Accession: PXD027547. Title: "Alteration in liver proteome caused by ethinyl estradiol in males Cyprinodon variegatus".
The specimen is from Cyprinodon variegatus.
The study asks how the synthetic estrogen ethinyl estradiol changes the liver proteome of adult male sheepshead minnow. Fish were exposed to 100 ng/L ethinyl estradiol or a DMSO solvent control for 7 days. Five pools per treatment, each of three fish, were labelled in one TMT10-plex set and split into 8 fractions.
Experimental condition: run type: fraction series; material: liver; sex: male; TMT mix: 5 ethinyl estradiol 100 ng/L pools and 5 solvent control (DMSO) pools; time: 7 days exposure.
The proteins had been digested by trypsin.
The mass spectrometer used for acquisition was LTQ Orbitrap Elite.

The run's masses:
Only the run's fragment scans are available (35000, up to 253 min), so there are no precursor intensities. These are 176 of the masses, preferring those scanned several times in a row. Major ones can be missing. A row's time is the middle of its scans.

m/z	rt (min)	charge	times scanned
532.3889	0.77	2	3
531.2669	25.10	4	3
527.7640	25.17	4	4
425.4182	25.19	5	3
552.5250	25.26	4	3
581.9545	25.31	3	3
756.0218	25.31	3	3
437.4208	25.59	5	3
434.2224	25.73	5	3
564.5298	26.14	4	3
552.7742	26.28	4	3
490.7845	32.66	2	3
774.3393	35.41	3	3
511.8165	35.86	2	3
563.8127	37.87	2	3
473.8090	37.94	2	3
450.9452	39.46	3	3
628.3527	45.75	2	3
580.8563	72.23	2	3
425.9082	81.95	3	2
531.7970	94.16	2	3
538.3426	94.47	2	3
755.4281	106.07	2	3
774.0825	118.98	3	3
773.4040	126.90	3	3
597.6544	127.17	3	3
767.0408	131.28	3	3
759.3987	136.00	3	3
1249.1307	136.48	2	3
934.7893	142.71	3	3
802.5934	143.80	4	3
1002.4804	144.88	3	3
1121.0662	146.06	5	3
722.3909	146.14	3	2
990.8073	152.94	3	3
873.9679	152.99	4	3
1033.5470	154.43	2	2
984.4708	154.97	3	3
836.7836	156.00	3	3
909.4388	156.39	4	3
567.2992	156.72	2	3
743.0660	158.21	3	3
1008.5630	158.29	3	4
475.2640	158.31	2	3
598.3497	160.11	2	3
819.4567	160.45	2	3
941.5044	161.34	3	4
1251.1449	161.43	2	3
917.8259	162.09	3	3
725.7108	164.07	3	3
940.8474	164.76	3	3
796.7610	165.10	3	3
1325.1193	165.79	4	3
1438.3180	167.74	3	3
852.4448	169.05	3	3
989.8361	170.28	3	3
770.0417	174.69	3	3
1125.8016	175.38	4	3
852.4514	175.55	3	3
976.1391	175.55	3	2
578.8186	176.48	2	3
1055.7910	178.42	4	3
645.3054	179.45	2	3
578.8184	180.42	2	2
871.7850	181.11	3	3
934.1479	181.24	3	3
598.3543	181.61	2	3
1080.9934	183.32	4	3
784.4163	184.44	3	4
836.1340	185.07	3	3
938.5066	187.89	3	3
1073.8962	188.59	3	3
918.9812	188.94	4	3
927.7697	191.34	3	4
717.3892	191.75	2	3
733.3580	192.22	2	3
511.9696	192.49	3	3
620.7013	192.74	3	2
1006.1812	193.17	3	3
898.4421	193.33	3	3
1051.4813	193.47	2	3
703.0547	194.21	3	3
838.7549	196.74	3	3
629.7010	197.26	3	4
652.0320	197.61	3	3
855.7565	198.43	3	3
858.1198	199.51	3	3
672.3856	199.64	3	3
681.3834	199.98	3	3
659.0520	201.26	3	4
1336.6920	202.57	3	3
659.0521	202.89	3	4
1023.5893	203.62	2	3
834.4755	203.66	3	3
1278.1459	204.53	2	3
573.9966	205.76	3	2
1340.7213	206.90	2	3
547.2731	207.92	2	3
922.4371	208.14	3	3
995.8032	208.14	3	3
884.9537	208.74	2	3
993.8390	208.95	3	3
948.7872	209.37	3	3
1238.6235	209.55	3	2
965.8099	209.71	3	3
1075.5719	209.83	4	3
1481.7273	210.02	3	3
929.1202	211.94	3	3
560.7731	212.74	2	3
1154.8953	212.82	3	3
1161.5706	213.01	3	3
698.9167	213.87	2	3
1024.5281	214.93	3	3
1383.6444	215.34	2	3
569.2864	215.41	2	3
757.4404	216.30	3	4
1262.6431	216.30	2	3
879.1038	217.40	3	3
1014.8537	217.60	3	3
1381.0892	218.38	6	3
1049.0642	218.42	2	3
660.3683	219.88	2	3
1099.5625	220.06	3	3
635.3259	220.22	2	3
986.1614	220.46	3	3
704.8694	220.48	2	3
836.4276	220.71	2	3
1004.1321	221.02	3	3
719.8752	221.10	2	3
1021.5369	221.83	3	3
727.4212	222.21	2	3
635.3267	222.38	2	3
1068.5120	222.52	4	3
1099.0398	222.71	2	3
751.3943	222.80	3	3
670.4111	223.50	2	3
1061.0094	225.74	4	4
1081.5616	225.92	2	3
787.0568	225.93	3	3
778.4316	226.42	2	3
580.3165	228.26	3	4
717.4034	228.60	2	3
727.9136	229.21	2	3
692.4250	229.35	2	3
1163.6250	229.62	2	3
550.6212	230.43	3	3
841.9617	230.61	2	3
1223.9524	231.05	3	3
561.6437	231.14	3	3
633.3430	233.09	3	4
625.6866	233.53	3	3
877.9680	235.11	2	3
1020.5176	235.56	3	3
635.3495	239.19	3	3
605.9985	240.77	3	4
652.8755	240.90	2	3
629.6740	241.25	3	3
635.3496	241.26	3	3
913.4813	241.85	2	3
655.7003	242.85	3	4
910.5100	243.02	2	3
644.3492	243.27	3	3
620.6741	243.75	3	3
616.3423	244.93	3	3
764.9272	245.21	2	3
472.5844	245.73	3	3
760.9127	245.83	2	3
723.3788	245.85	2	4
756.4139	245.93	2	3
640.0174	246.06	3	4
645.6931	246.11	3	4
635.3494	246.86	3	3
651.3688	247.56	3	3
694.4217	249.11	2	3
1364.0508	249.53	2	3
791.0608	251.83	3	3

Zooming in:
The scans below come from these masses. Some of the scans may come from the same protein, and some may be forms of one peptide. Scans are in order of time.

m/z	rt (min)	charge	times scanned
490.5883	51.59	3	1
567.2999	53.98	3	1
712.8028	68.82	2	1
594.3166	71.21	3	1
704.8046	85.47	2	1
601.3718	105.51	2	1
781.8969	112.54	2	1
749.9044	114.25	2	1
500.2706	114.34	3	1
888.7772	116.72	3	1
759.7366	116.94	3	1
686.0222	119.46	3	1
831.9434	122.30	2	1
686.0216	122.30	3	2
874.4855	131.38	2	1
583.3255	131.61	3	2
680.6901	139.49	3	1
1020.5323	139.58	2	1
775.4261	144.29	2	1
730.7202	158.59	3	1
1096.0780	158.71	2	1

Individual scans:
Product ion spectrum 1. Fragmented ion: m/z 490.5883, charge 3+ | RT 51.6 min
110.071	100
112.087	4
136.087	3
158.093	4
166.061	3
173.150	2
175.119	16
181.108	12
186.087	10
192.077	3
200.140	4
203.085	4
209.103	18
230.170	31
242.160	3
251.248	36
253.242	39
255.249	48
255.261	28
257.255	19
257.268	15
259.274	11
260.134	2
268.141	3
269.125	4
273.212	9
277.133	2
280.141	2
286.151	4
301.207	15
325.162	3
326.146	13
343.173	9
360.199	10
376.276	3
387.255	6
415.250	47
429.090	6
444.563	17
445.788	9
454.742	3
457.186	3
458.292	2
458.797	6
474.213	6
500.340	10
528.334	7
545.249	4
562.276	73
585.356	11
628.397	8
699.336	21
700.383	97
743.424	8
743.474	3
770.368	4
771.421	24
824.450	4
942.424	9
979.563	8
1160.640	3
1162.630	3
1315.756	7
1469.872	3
Peak annotations:
175.119 → y1 +R
360.199 → y3 +GQ
562.276 → y5 +AM
699.336 → y6 +H
770.368 → y7 +A
942.424 → y9 +GD
301.207 → b1 +[TMT6plex]-A
415.250 → b2 +N
528.334 → b3 +I
585.356 → b4 +G
700.383 → b5 +D
771.421 → b6 +A
454.742 → b7(2+) +H
158.093 → y1-17
286.151 → y2-17
343.173 → y3-17
474.213 → y4-17
545.249 → y5-17
273.212 → a1
387.255 → a2
500.340 → a3
743.424 → a6
181.108 → int AH-28
186.087 → int GQ
203.085 → int AM
209.103 → int AH
280.141 → int AHA
110.071 → H immonium
112.087 → R-17 immonium
230.170 → intact tag
Best match: [TMT6plex]-ANIGDAHAMGQR (prob. 99%)
Source protein: alanine transaminase (A0A3Q2CKY3)

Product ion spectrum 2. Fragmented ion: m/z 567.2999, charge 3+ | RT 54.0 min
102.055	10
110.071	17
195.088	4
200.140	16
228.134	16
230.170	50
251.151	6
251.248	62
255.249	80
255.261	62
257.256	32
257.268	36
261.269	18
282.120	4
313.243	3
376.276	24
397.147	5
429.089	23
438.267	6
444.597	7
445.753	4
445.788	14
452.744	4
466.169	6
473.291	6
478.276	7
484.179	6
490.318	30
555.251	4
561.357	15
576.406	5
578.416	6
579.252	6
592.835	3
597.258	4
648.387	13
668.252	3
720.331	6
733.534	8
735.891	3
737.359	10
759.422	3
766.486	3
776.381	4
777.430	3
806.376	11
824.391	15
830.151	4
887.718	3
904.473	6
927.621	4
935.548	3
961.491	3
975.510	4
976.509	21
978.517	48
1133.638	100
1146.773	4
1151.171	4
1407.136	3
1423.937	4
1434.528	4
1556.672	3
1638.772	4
Peak annotations:
376.276 → y1 +K[TMT6plex]
490.318 → y2 +N
561.357 → y3 +A
648.387 → y4 +S
777.430 → y5 +E
228.134 → b2 +NI
478.276 → b4 +IH
737.359 → b7 +GSD
824.391 → b8 +S
473.291 → y2-17
759.422 → y5-18
720.331 → b7-17
806.376 → b8-18
200.140 → a2
282.120 → int HGS
397.147 → int HGSD
102.055 → E immonium
110.071 → H immonium
230.170 → intact tag
Best match: NIIHGSDSVESANK[TMT6plex] (prob. 99%)
Source protein: Nucleoside diphosphate kinase (A0A3Q2DDV6)

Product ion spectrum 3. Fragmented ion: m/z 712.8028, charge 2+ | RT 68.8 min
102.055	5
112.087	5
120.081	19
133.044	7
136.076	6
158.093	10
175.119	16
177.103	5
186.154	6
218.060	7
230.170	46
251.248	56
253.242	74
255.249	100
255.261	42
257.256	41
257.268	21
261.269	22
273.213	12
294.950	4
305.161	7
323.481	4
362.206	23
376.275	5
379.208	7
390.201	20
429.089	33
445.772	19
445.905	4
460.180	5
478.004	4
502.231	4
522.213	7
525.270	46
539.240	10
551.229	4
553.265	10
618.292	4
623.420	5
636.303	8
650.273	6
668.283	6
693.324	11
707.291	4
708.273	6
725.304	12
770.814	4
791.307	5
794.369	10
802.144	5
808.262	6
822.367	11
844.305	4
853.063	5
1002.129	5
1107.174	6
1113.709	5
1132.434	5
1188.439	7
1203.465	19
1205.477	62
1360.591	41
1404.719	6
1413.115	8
Peak annotations:
175.119 → y1 +R
379.208 → y3 +GF
539.240 → y4 +C[Carbamidomethyl]
668.283 → y5 +E
725.304 → y6 +G
390.201 → b1 +[TMT6plex]-C[Carbamidomethyl]
553.265 → b2 +Y
158.093 → y1-17
305.161 → y2-17
522.213 → y4-17
650.273 → y5-18
707.291 → y6-18
708.273 → y6-17
636.303 → b3-64
693.324 → b4-64
822.367 → b5-64
362.206 → a1
525.270 → a2
102.055 → E immonium
112.087 → R-17 immonium
120.081 → F immonium
133.044 → C(cam) immonium
136.076 → Y immonium
230.170 → intact tag
Best match: [TMT6plex]-C[Carbamidomethyl]YM[Oxidation]GEC[Carbamidomethyl]GFR (prob. 99%)
Source protein: alanine transaminase (A0A3Q2CKY3)

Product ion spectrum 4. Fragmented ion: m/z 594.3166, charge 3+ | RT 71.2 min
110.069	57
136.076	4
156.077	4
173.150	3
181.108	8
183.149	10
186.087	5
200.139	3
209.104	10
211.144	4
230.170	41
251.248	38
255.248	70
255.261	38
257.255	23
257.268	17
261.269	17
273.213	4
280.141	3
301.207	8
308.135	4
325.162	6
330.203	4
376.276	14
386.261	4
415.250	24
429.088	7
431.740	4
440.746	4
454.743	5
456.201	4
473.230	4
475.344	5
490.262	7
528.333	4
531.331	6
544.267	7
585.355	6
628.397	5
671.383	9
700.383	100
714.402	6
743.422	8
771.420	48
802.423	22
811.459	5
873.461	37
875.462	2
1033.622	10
Against scan 1, this peptide measures about 311.18 Da heavier. Recurring here: that scan's b1, b2, b3, b4, b5, b6 and b7(2+). Moved by the same mass: scan 1's y3 to 671.383 (y6 here), y5 to 873.461 (y8 here).
Peak annotations:
330.203 → y3 +PIT
671.383 → y6 +GQR
802.423 → y7 +M
873.461 → y8 +A
301.207 → b1 +[TMT6plex]-A
415.250 → b2 +N
528.333 → b3 +I
585.355 → b4 +G
700.383 → b5 +D
771.420 → b6 +A
454.743 → b7(2+) +H
490.262 → b8(2+) +A
273.213 → a1
743.422 → a6
181.108 → int AH-28
183.149 → int PI-28
186.087 → int GQ
209.104 → int AH
211.144 → int PI
280.141 → int AHA
473.230 → int MGQR
230.170 → intact tag
Best match: [TMT6plex]-ANIGDAHAMGQRPIT (prob. 99%)
Source protein: alanine transaminase (A0A3Q2CKY3)

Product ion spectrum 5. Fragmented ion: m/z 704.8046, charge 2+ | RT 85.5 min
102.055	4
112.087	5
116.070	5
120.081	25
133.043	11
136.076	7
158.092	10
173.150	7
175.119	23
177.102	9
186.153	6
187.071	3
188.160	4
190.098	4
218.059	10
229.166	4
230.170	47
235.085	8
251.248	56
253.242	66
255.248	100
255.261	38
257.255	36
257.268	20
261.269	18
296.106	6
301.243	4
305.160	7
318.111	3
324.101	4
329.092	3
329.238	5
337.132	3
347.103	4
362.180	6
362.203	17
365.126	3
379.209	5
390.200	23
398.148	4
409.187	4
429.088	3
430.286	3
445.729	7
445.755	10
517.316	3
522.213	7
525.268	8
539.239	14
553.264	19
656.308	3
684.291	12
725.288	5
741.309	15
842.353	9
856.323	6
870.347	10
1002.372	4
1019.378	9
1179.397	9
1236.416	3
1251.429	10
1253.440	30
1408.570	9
Relative to scan 3, this peptide measures about 16.00 Da lighter. The peaks in common include scan 3's b1, b2, y1, y3 and y4.
Peak annotations:
175.119 → y1 +R
379.209 → y3 +GF
539.239 → y4 +C[Carbamidomethyl]
390.200 → b1 +[TMT6plex]-C[Carbamidomethyl]
553.264 → b2 +Y
158.092 → y1-17
305.160 → y2-17
362.180 → y3-17
522.213 → y4-17
1002.372 → y8-17
362.203 → a1
525.268 → a2
656.308 → a3
318.111 → int MGE
329.092 → int GEC[Carbamidomethyl]-18
347.103 → int GEC[Carbamidomethyl]
365.126 → int C[Carbamidomethyl]GF
102.055 → E immonium
112.087 → R-17 immonium
120.081 → F immonium
133.043 → C(cam) immonium
136.076 → Y immonium
230.170 → intact tag
Best match: [TMT6plex]-C[Carbamidomethyl]YMGEC[Carbamidomethyl]GFR (prob. 98%)
Source protein: alanine transaminase (A0A3Q2CKY3)

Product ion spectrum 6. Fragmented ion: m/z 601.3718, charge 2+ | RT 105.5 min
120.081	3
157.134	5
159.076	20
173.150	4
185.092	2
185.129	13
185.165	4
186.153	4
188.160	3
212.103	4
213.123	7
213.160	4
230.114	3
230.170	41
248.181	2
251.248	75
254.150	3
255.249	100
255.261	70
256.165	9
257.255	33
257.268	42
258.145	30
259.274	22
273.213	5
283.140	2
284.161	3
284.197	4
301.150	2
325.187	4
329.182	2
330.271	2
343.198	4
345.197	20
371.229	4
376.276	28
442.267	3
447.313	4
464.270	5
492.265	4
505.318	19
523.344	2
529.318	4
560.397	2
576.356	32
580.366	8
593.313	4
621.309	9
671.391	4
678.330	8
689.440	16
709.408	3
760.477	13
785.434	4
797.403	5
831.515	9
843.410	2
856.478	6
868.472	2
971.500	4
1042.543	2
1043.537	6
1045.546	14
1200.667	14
Peak annotations:
376.276 → y1 +K[TMT6plex]
505.318 → y2 +E
576.356 → y3 +A
689.440 → y4 +L
760.477 → y5 +A
831.515 → y6 +A
159.076 → b2 +SA
258.145 → b3 +V
371.229 → b4 +L
442.267 → b5 +A
256.165 → int LAA
284.197 → int AVL
230.170 → intact tag
Best match: SAVLAALAEK[TMT6plex] (prob. 99%)
Source protein: alanine transaminase (A0A3Q2CKY3)

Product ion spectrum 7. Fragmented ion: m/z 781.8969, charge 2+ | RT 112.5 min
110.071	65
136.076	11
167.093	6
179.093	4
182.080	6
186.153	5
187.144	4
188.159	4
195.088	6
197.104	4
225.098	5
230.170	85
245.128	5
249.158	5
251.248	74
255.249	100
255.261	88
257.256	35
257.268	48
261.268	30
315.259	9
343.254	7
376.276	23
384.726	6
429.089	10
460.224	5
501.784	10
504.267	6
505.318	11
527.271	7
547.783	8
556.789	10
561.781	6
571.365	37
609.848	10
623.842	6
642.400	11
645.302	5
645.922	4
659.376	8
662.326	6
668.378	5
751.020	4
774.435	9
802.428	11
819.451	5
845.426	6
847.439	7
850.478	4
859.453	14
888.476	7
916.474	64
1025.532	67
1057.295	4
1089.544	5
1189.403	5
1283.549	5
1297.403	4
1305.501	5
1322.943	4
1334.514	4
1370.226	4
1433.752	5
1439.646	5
Peak annotations:
182.080 → y1 +Y
343.254 → b1 +[TMT6plex]-I
571.365 → b3 +LD
642.400 → b4 +A
802.428 → b5 +C[Carbamidomethyl]
859.453 → b6 +G
916.474 → b7 +G
527.271 → b8(2+) +H
561.781 → b9-18(2+)
315.259 → a1
774.435 → a5
888.476 → a7
110.071 → H immonium
136.076 → Y immonium
230.170 → intact tag
Best match: [TMT6plex]-ILDAC[Carbamidomethyl]GGHSIGAY (prob. 99%)
Source protein: alanine transaminase (A0A3Q2CKY3)

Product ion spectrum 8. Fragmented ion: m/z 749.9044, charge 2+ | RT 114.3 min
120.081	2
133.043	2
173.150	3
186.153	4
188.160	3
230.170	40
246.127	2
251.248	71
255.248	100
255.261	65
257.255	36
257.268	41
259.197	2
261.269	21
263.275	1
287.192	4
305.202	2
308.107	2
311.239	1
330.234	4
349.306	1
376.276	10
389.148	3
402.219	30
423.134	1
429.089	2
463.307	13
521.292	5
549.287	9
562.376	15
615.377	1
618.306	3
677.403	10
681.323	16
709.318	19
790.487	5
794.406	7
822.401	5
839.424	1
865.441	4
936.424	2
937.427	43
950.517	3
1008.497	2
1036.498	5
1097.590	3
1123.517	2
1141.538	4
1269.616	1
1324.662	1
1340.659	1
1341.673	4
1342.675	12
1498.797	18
Peak annotations:
376.276 → y1 +K[TMT6plex]
463.307 → y2 +S
562.376 → y3 +V
677.403 → y4 +D
790.487 → y5 +I
950.517 → y6 +C[Carbamidomethyl]
1097.590 → y7 +F
287.192 → b1 +[TMT6plex]-G
402.219 → b2 +D
549.287 → b3 +F
709.318 → b4 +C[Carbamidomethyl]
822.401 → b5 +I
937.427 → b6 +D
1036.498 → b7 +V
259.197 → a1
521.292 → a3
681.323 → a4
794.406 → a5
1008.497 → a7
1498.797 → parent
389.148 → int C[Carbamidomethyl]ID
423.134 → int DFC[Carbamidomethyl]
120.081 → F immonium
133.043 → C(cam) immonium
230.170 → intact tag
Best match: [TMT6plex]-GDFC[Carbamidomethyl]IDVSK[TMT6plex] (prob. 99%)
Source protein: Nucleoside diphosphate kinase (A0A3Q2DDV6)

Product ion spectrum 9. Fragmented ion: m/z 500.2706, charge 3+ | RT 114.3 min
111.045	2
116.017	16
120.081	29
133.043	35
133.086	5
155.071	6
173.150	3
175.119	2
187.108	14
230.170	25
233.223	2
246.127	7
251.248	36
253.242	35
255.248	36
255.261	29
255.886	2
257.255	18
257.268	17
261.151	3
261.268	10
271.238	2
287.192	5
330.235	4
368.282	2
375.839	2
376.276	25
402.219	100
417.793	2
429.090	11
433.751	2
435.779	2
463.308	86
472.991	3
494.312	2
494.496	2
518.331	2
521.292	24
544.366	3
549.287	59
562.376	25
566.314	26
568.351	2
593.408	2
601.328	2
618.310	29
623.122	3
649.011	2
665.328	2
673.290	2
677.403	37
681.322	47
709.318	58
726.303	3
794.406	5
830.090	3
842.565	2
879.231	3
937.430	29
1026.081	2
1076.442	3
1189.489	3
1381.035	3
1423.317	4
The same neutral mass as scan 8, at another charge and at about the same time. Recurring here: that scan's b2, b3, b4, b6, y1, y2, y3 and y4.
Peak annotations:
376.276 → y1 +K[TMT6plex]
463.308 → y2 +S
562.376 → y3 +V
677.403 → y4 +D
287.192 → b1 +[TMT6plex]-G
402.219 → b2 +D
549.287 → b3 +F
709.318 → b4 +C[Carbamidomethyl]
937.430 → b6 +ID
544.366 → y3-18
521.292 → a3
681.322 → a4
187.108 → int VS
120.081 → F immonium
133.043 → C(cam) immonium
230.170 → intact tag
Best match: [TMT6plex]-GDFC[Carbamidomethyl]IDVSK[TMT6plex] (prob. 99%)
Source protein: Nucleoside diphosphate kinase (A0A3Q2DDV6)

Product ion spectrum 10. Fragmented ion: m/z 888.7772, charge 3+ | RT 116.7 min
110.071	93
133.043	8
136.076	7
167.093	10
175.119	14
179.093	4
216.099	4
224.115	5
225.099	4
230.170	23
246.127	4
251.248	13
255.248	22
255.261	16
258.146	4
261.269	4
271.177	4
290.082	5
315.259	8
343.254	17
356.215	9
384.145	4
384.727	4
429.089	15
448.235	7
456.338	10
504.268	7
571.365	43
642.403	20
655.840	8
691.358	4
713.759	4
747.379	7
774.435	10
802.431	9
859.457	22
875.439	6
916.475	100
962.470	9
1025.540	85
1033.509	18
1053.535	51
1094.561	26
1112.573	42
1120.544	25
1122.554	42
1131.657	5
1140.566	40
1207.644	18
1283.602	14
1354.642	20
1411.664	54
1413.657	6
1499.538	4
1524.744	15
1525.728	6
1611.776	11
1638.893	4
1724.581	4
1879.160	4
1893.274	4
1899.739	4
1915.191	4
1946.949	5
Compared with scan 7, the neutral mass is about 1101.53 Da heavier. Recurring here: scan 7's b1, b3, b4, b5, b6 and b7. Moved by the same mass: scan 7's y1 to 1283.602 (y11 here).
Peak annotations:
175.119 → y1 +R
448.235 → y3 +C[Carbamidomethyl]I
747.379 → y6 +GIE
875.439 → y7 +Q
962.470 → y8 +S
1033.509 → y9 +A
1120.544 → y10 +S
1283.602 → y11 +Y
1354.642 → y12 +A
1411.664 → y13 +G
1524.744 → y14 +I
1611.776 → y15 +S
343.254 → b1 +[TMT6plex]-I
456.338 → b2 +L
571.365 → b3 +D
642.403 → b4 +A
802.431 → b5 +C[Carbamidomethyl]
859.457 → b6 +G
916.475 → b7 +G
1053.535 → b8 +H
1140.566 → b9 +S
655.840 → b11(2+) +IG
691.358 → b12(2+) +A
271.177 → y2-17
1122.554 → b9-18
315.259 → a1
774.435 → a5
1025.540 → a8
1112.573 → a9
216.099 → int SQ
225.099 → int HS
258.146 → int SIG
290.082 → int EC[Carbamidomethyl]
110.071 → H immonium
133.043 → C(cam) immonium
136.076 → Y immonium
230.170 → intact tag
Best match: [TMT6plex]-ILDAC[Carbamidomethyl]GGHSIGAYSASQGIEC[Carbamidomethyl]IR (prob. 99%)
Source protein: alanine transaminase (A0A3Q2CKY3)

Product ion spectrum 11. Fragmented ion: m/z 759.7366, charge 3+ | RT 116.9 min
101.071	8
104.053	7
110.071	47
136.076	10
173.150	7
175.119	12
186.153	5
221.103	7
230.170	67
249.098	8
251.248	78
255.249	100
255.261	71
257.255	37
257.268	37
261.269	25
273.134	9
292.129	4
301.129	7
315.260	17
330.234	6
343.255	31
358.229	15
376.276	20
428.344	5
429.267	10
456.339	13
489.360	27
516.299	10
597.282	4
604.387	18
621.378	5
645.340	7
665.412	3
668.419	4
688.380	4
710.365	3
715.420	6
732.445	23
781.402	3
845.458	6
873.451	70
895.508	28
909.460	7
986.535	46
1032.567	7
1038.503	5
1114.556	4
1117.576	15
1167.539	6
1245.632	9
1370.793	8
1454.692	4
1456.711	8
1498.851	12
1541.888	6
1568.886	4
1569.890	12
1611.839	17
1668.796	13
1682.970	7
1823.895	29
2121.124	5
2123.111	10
Peak annotations:
376.276 → y1 +K[TMT6plex]
489.360 → y2 +L
604.387 → y3 +D
732.445 → y4 +Q
895.508 → y5 +Y
1032.567 → y6 +H
358.229 → b1 +[TMT6plex]-Q
429.267 → b2 +A
516.299 → b3 +S
645.340 → b4 +E
873.451 → b6 +DL
986.535 → b7 +L
1117.576 → b8 +M
1245.632 → b9 +Q
715.420 → y4-17
330.234 → a1
845.458 → a6
101.071 → Q immonium
104.053 → M immonium
110.071 → H immonium
136.076 → Y immonium
230.170 → intact tag
Best match: [TMT6plex]-QASEDLLMQHYQDLK[TMT6plex] (prob. 99%)
Source protein: Nucleoside diphosphate kinase (A0A3Q2DDV6)
Apparently also in the isolation window: [TMT6plex]-LIPDSK[TMT6plex]EEQALMYQR (3+), giving y1 175.119, b2 456.339, y4 597.282, b4 668.419, y5 710.365, y6 781.402, y7 909.460, y8 1038.503, y9 1167.539, b8 1370.793, b9 1498.851, b10 1569.890, y11 1611.839, b11 1682.970

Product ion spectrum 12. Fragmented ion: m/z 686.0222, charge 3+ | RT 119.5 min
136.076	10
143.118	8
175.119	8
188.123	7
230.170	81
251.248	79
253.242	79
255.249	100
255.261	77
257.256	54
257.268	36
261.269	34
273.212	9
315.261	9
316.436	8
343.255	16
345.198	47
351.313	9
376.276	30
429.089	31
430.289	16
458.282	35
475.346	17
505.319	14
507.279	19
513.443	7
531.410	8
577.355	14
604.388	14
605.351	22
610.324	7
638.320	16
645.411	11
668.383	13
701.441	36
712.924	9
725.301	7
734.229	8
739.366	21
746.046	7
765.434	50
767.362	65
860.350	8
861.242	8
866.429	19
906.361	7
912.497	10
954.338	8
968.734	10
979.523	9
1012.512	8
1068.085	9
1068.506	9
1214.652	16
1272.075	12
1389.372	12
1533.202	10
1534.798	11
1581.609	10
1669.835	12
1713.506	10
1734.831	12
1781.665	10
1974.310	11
Peak annotations:
376.276 → y1 +K[TMT6plex]
475.346 → y2 +V
604.388 → y3 +E
701.441 → y4 +P
507.279 → b3 +[TMT6plex]-GGY
638.320 → b4 +M
767.362 → b5 +E
866.429 → b6 +V
979.523 → b7 +I
610.324 → a4
739.366 → a5
136.076 → Y immonium
230.170 → intact tag
Best match: [TMT6plex]-GGYMEVINM[Oxidation]DPEVK[TMT6plex] (prob. 99%)
Source protein: alanine transaminase (A0A3Q2CKY3)

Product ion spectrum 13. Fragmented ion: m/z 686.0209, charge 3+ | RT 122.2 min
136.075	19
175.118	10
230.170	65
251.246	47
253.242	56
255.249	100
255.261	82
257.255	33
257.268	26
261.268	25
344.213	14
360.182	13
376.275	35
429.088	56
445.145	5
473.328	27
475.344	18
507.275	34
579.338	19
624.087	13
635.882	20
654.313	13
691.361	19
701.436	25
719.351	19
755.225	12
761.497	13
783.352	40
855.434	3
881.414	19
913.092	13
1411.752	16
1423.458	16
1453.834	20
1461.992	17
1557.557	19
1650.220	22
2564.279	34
Same precursor as scan 12, but 3 min later. A modification may sit on another residue here, which would move the fragments between the two sites. Recurring here: scan 12's b3, y1, y2 and y4.
Peak annotations:
376.275 → y1 +K[TMT6plex]
475.344 → y2 +V
701.436 → y4 +PE
344.213 → b2 +[TMT6plex]-GG
507.275 → b3 +Y
654.313 → b4 +M[Oxidation]
783.352 → b5 +E
719.351 → b5-64
136.075 → Y immonium
230.170 → intact tag
Best match: [TMT6plex]-GGYM[Oxidation]EVINMDPEVK[TMT6plex] (prob. 99%)
Source protein: alanine transaminase (A0A3Q2CKY3)

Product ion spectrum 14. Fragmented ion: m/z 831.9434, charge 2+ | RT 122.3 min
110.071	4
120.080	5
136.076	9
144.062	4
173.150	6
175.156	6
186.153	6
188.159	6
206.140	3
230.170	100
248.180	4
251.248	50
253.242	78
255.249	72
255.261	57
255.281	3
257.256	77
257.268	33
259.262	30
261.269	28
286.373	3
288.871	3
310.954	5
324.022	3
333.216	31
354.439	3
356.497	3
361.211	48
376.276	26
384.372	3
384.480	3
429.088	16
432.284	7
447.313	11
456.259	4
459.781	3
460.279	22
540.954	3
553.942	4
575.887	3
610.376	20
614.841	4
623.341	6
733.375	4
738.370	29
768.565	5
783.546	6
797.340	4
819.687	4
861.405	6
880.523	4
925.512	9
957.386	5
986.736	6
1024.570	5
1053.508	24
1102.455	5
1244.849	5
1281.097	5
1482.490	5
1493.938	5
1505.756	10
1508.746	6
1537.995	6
Peak annotations:
376.276 → y1 +K[TMT6plex]
447.313 → y2 +A
610.376 → y3 +Y
925.512 → y6 +SLD
361.211 → b1 +[TMT6plex]-M
460.279 → b2 +V
623.341 → b3 +Y
738.370 → b4 +D
1053.508 → b7 +SLD
333.216 → a1
432.284 → a2
136.076 → Y immonium
230.170 → intact tag
Best match: [TMT6plex]-MVYDSLDYAK[TMT6plex] (prob. 99%)
Source protein: 40S ribosomal protein S24 (A0A3Q2D381)

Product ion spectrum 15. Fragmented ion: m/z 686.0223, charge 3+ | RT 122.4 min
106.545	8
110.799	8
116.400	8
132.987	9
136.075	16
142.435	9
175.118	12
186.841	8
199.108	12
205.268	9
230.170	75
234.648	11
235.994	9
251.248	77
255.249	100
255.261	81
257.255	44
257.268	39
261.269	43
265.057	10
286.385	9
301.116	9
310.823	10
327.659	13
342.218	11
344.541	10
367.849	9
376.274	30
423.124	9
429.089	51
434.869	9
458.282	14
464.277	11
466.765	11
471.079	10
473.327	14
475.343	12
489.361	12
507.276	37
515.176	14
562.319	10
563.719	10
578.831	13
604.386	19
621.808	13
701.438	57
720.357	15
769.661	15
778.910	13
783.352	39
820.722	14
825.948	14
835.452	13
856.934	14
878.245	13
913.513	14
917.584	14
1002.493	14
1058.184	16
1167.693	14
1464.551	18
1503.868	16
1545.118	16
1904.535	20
The same precursor as scan 12, but 3 min later. A modification may sit on another residue here, which would move the fragments between the two sites. The peaks in common include scan 12's b3, y1, y2, y3 and y4.
Peak annotations:
376.274 → y1 +K[TMT6plex]
475.343 → y2 +V
604.386 → y3 +E
701.438 → y4 +P
507.276 → b3 +[TMT6plex]-GGY
783.352 → b5 +M[Oxidation]E
342.218 → y4-18(2+)
136.075 → Y immonium
230.170 → intact tag
Best match: [TMT6plex]-GGYM[Oxidation]EVINMDPEVK[TMT6plex] (prob. 99%)
Source protein: alanine transaminase (A0A3Q2CKY3)

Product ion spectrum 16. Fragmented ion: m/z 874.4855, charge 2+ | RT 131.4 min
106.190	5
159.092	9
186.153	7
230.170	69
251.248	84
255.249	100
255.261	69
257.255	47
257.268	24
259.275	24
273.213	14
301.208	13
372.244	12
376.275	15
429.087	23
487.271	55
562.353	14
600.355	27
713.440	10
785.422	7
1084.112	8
Peak annotations:
376.275 → y1 +K[TMT6plex]
562.353 → y2 +W
301.208 → b1 +[TMT6plex]-A
372.244 → b2 +A
487.271 → b3 +D
600.355 → b4 +L
713.440 → b5 +L
273.213 → a1
159.092 → W immonium
230.170 → intact tag
Best match: [TMT6plex]-AADLLSEQEWK[TMT6plex] (prob. 99%)
Source protein: Malonyl-CoA decarboxylase, mitochondrial (A0A3Q2GGW0)

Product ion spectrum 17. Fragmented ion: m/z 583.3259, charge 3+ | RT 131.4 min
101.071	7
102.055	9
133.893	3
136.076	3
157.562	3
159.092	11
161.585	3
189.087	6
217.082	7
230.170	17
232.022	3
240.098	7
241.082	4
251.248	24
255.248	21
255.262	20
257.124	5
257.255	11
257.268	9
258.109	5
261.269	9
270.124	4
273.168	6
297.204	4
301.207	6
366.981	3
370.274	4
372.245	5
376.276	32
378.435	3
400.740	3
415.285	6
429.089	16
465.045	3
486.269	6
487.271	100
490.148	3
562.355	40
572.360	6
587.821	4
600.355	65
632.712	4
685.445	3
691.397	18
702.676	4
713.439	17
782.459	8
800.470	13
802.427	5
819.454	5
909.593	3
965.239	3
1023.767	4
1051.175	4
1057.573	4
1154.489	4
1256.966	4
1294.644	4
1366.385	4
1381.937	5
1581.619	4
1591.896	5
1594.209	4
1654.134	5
The same neutral mass as scan 16, at another charge and at about the same time. Shared peaks include that scan's b1, b2, b3, b4, b5, y1 and y2.
Peak annotations:
376.276 → y1 +K[TMT6plex]
562.355 → y2 +W
691.397 → y3 +E
819.454 → y4 +Q
301.207 → b1 +[TMT6plex]-A
372.245 → b2 +A
487.271 → b3 +D
600.355 → b4 +L
713.439 → b5 +L
800.470 → b6 +S
1057.573 → b8 +EQ
273.168 → y2-17(2+)
802.427 → y4-17
782.459 → b6-18
572.360 → a4
685.445 → a5
189.087 → int SE-28
217.082 → int SE
240.098 → int EQ-18
258.109 → int EQ
101.071 → Q immonium
102.055 → E immonium
159.092 → W immonium
230.170 → intact tag
Best match: [TMT6plex]-AADLLSEQEWK[TMT6plex] (prob. 99%)
Source protein: Malonyl-CoA decarboxylase, mitochondrial (A0A3Q2GGW0)

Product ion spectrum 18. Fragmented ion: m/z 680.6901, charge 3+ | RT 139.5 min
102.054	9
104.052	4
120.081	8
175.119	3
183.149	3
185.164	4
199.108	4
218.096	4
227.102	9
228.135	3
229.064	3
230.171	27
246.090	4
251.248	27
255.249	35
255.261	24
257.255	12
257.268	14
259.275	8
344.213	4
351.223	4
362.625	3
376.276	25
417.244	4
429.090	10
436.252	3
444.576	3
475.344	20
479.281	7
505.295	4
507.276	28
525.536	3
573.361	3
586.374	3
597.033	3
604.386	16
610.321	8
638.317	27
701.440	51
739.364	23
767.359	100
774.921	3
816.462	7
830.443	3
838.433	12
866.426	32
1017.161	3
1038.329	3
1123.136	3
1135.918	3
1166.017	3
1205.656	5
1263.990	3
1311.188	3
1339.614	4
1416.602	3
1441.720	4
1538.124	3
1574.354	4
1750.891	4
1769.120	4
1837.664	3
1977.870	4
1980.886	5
Against scan 13, the neutral mass is about 15.99 Da lighter. Shared peaks include scan 13's b2, b3, y1, y2 and y4. Moved by the same mass: that scan's b4 to 638.317, b5 to 767.359.
Peak annotations:
376.276 → y1 +K[TMT6plex]
475.344 → y2 +V
604.386 → y3 +E
701.440 → y4 +P
351.223 → y4(2+)
816.462 → y5 +D
344.213 → b2 +[TMT6plex]-GG
507.276 → b3 +Y
638.317 → b4 +M
767.359 → b5 +E
866.426 → b6 +V
1339.614 → b10
586.374 → y3-18
479.281 → a3
610.321 → a4
739.364 → a5
838.433 → a6
199.108 → int PE-28
218.096 → int NM-28
227.102 → int PE
228.135 → int IN
246.090 → int NM
102.054 → E immonium
104.052 → M immonium
230.171 → intact tag
Best match: [TMT6plex]-GGYMEVINMDPEVK[TMT6plex] (prob. 99%)
Source protein: alanine transaminase (A0A3Q2CKY3)

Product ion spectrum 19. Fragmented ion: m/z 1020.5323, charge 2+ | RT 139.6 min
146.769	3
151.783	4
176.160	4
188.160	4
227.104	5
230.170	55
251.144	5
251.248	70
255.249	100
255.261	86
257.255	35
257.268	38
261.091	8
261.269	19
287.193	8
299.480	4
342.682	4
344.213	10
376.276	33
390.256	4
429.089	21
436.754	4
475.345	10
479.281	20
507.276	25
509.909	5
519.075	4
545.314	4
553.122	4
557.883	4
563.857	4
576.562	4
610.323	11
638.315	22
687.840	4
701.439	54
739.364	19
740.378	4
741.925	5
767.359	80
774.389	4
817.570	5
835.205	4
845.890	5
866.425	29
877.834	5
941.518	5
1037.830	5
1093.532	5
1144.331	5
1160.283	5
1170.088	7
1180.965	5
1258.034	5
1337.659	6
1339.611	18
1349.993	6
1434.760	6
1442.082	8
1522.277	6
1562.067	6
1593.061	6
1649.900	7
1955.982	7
The same neutral mass as scan 18, at another charge and at about the same time. Shared peaks include that scan's b3, b4, b5, b6, b10, y1, y2 and y4.
Peak annotations:
376.276 → y1 +K[TMT6plex]
475.345 → y2 +V
701.439 → y4 +PE
287.193 → b1 +[TMT6plex]-G
344.213 → b2 +G
507.276 → b3 +Y
638.315 → b4 +M
767.359 → b5 +E
866.425 → b6 +V
1339.611 → b10
479.281 → a3
610.323 → a4
739.364 → a5
230.170 → intact tag
Best match: [TMT6plex]-GGYMEVINMDPEVK[TMT6plex] (prob. 99%)
Source protein: alanine transaminase (A0A3Q2CKY3)

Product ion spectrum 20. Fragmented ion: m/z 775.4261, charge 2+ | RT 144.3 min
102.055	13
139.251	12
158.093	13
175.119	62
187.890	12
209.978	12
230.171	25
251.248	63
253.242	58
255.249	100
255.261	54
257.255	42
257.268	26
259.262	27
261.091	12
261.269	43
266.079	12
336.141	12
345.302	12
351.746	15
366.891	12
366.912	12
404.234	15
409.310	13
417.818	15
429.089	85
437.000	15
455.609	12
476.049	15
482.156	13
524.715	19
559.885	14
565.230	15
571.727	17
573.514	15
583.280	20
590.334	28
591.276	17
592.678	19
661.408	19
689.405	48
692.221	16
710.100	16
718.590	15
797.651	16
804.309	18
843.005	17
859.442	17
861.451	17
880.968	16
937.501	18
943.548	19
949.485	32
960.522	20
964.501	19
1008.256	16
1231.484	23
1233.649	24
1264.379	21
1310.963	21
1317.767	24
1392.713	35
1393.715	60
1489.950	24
Peak annotations:
175.119 → y1 +R
861.451 → y7
960.522 → y8 +V
1233.649 → y11 +SVS
404.234 → b2 +[TMT6plex]-SS
590.334 → b4 +VS
689.405 → b5 +V
949.485 → b7 +ME
158.093 → y1-17
661.408 → a5
102.055 → E immonium
230.171 → intact tag
Best match: [TMT6plex]-SSVSVMEEILAR (prob. 99%)
Source protein: Malonyl-CoA decarboxylase, mitochondrial (A0A3Q2GGW0)

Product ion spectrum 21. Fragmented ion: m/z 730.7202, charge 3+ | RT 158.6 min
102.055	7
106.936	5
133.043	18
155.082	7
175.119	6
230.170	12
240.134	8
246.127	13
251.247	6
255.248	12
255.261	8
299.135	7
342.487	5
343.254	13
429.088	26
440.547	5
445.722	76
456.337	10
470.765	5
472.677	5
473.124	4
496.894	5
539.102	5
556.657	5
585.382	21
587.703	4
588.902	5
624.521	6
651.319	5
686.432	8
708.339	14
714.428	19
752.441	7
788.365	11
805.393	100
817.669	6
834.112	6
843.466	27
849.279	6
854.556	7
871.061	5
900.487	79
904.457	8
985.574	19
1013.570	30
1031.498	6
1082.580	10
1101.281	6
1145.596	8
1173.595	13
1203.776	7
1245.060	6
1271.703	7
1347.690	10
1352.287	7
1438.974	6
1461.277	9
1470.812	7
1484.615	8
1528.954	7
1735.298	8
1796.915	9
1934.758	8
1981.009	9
Peak annotations:
175.119 → y1 +R
651.319 → y6
708.339 → y7 +G
805.393 → y8 +P
904.457 → y9 +V
1347.690 → y13
343.254 → b1 +[TMT6plex]-L
456.337 → b2 +L
585.382 → b3 +E
714.428 → b4 +E
843.466 → b5 +E
900.487 → b6 +G
1013.570 → b7 +I
1173.595 → b8 +C[Carbamidomethyl]
788.365 → y8-17
985.574 → a7
155.082 → int PG
299.135 → int PGSG
102.055 → E immonium
133.043 → C(cam) immonium
230.170 → intact tag
Best match: [TMT6plex]-LLEEEGIC[Carbamidomethyl]LVPGSGFGQR (prob. 99%)
Source protein: alanine transaminase (A0A3Q2CKY3)

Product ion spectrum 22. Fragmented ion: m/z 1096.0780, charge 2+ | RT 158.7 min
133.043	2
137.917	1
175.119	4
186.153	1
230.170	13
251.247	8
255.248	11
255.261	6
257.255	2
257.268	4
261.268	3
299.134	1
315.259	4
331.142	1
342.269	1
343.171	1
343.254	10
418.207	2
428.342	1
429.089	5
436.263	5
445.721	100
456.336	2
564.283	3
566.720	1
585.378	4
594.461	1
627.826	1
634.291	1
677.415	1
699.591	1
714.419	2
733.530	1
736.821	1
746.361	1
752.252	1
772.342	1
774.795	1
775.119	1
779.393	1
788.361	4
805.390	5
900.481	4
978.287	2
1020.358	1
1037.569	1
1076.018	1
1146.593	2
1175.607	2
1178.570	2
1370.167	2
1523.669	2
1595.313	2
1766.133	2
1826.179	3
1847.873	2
Peak annotations:
175.119 → y1 +R
564.283 → y5
805.390 → y8 +PGS
1847.873 → y17
343.254 → b1 +[TMT6plex]-L
456.336 → b2 +L
585.378 → b3 +E
714.419 → b4 +E
900.481 → b6 +EG
343.171 → y3-17
634.291 → y6-17
788.361 → y8-17
315.259 → a1
428.342 → a2
133.043 → C(cam) immonium
230.170 → intact tag
Best match: [TMT6plex]-LLEEEGIC[Carbamidomethyl]LVPGSGFGQR picked at isotope +1 (prob. 90%)
Source protein: alanine transaminase (A0A3Q2CKY3)

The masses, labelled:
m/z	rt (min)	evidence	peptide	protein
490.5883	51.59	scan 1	[TMT6plex]-ANIGDAHAMGQR	alanine transaminase (A0A3Q2CKY3)
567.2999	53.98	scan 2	NIIHGSDSVESANK[TMT6plex]	Nucleoside diphosphate kinase (A0A3Q2DDV6)
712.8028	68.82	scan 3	[TMT6plex]-C[Carbamidomethyl]YM[Oxidation]GEC[Carbamidomethyl]GFR	alanine transaminase (A0A3Q2CKY3)
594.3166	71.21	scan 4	[TMT6plex]-ANIGDAHAMGQRPIT	alanine transaminase (A0A3Q2CKY3)
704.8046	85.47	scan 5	[TMT6plex]-C[Carbamidomethyl]YMGEC[Carbamidomethyl]GFR	alanine transaminase (A0A3Q2CKY3)
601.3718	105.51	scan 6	SAVLAALAEK[TMT6plex]	alanine transaminase (A0A3Q2CKY3)
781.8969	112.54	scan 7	[TMT6plex]-ILDAC[Carbamidomethyl]GGHSIGAY	alanine transaminase (A0A3Q2CKY3)
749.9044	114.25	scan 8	[TMT6plex]-GDFC[Carbamidomethyl]IDVSK[TMT6plex]	Nucleoside diphosphate kinase (A0A3Q2DDV6)
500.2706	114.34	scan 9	[TMT6plex]-GDFC[Carbamidomethyl]IDVSK[TMT6plex]	Nucleoside diphosphate kinase (A0A3Q2DDV6)
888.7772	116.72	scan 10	[TMT6plex]-ILDAC[Carbamidomethyl]GGHSIGAYSASQGIEC[Carbamidomethyl]IR	alanine transaminase (A0A3Q2CKY3)
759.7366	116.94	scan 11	[TMT6plex]-QASEDLLMQHYQDLK[TMT6plex]	Nucleoside diphosphate kinase (A0A3Q2DDV6)
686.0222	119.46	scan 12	[TMT6plex]-GGYMEVINM[Oxidation]DPEVK[TMT6plex]	alanine transaminase (A0A3Q2CKY3)
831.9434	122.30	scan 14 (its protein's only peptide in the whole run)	[TMT6plex]-MVYDSLDYAK[TMT6plex]	40S ribosomal protein S24 (A0A3Q2D381) (rests on one peptide)
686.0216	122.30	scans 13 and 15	[TMT6plex]-GGYM[Oxidation]EVINMDPEVK[TMT6plex]	alanine transaminase (A0A3Q2CKY3)
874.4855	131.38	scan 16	[TMT6plex]-AADLLSEQEWK[TMT6plex]	Malonyl-CoA decarboxylase, mitochondrial (A0A3Q2GGW0)
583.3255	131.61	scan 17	[TMT6plex]-AADLLSEQEWK[TMT6plex]	Malonyl-CoA decarboxylase, mitochondrial (A0A3Q2GGW0)
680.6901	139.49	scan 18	[TMT6plex]-GGYMEVINMDPEVK[TMT6plex]	alanine transaminase (A0A3Q2CKY3)
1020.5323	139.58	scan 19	[TMT6plex]-GGYMEVINMDPEVK[TMT6plex]	alanine transaminase (A0A3Q2CKY3)
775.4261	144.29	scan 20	[TMT6plex]-SSVSVMEEILAR	Malonyl-CoA decarboxylase, mitochondrial (A0A3Q2GGW0)
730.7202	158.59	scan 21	[TMT6plex]-LLEEEGIC[Carbamidomethyl]LVPGSGFGQR	alanine transaminase (A0A3Q2CKY3)
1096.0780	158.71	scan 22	[TMT6plex]-LLEEEGIC[Carbamidomethyl]LVPGSGFGQR picked at isotope +1	alanine transaminase (A0A3Q2CKY3)

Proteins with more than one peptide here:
- Scans 1, 3, 4, 5, 6, 7, 10, 12, 13, 15, 18, 19, 21 and 22: 8 peptides of alanine transaminase (A0A3Q2CKY3). These scans cover residues 569-583, 614-636, 818-840, 883-892 and 944-961 of its 997 residues.
- Scans 2, 8, 9 and 11: 3 peptides of Nucleoside diphosphate kinase (A0A3Q2DDV6). These scans cover residues 41-55 and 105-127 of its 150 residues.
- Scans 16, 17 and 20: 2 peptides of Malonyl-CoA decarboxylase, mitochondrial (A0A3Q2GGW0). These scans cover residues 44-55 and 358-368 of its 504 residues.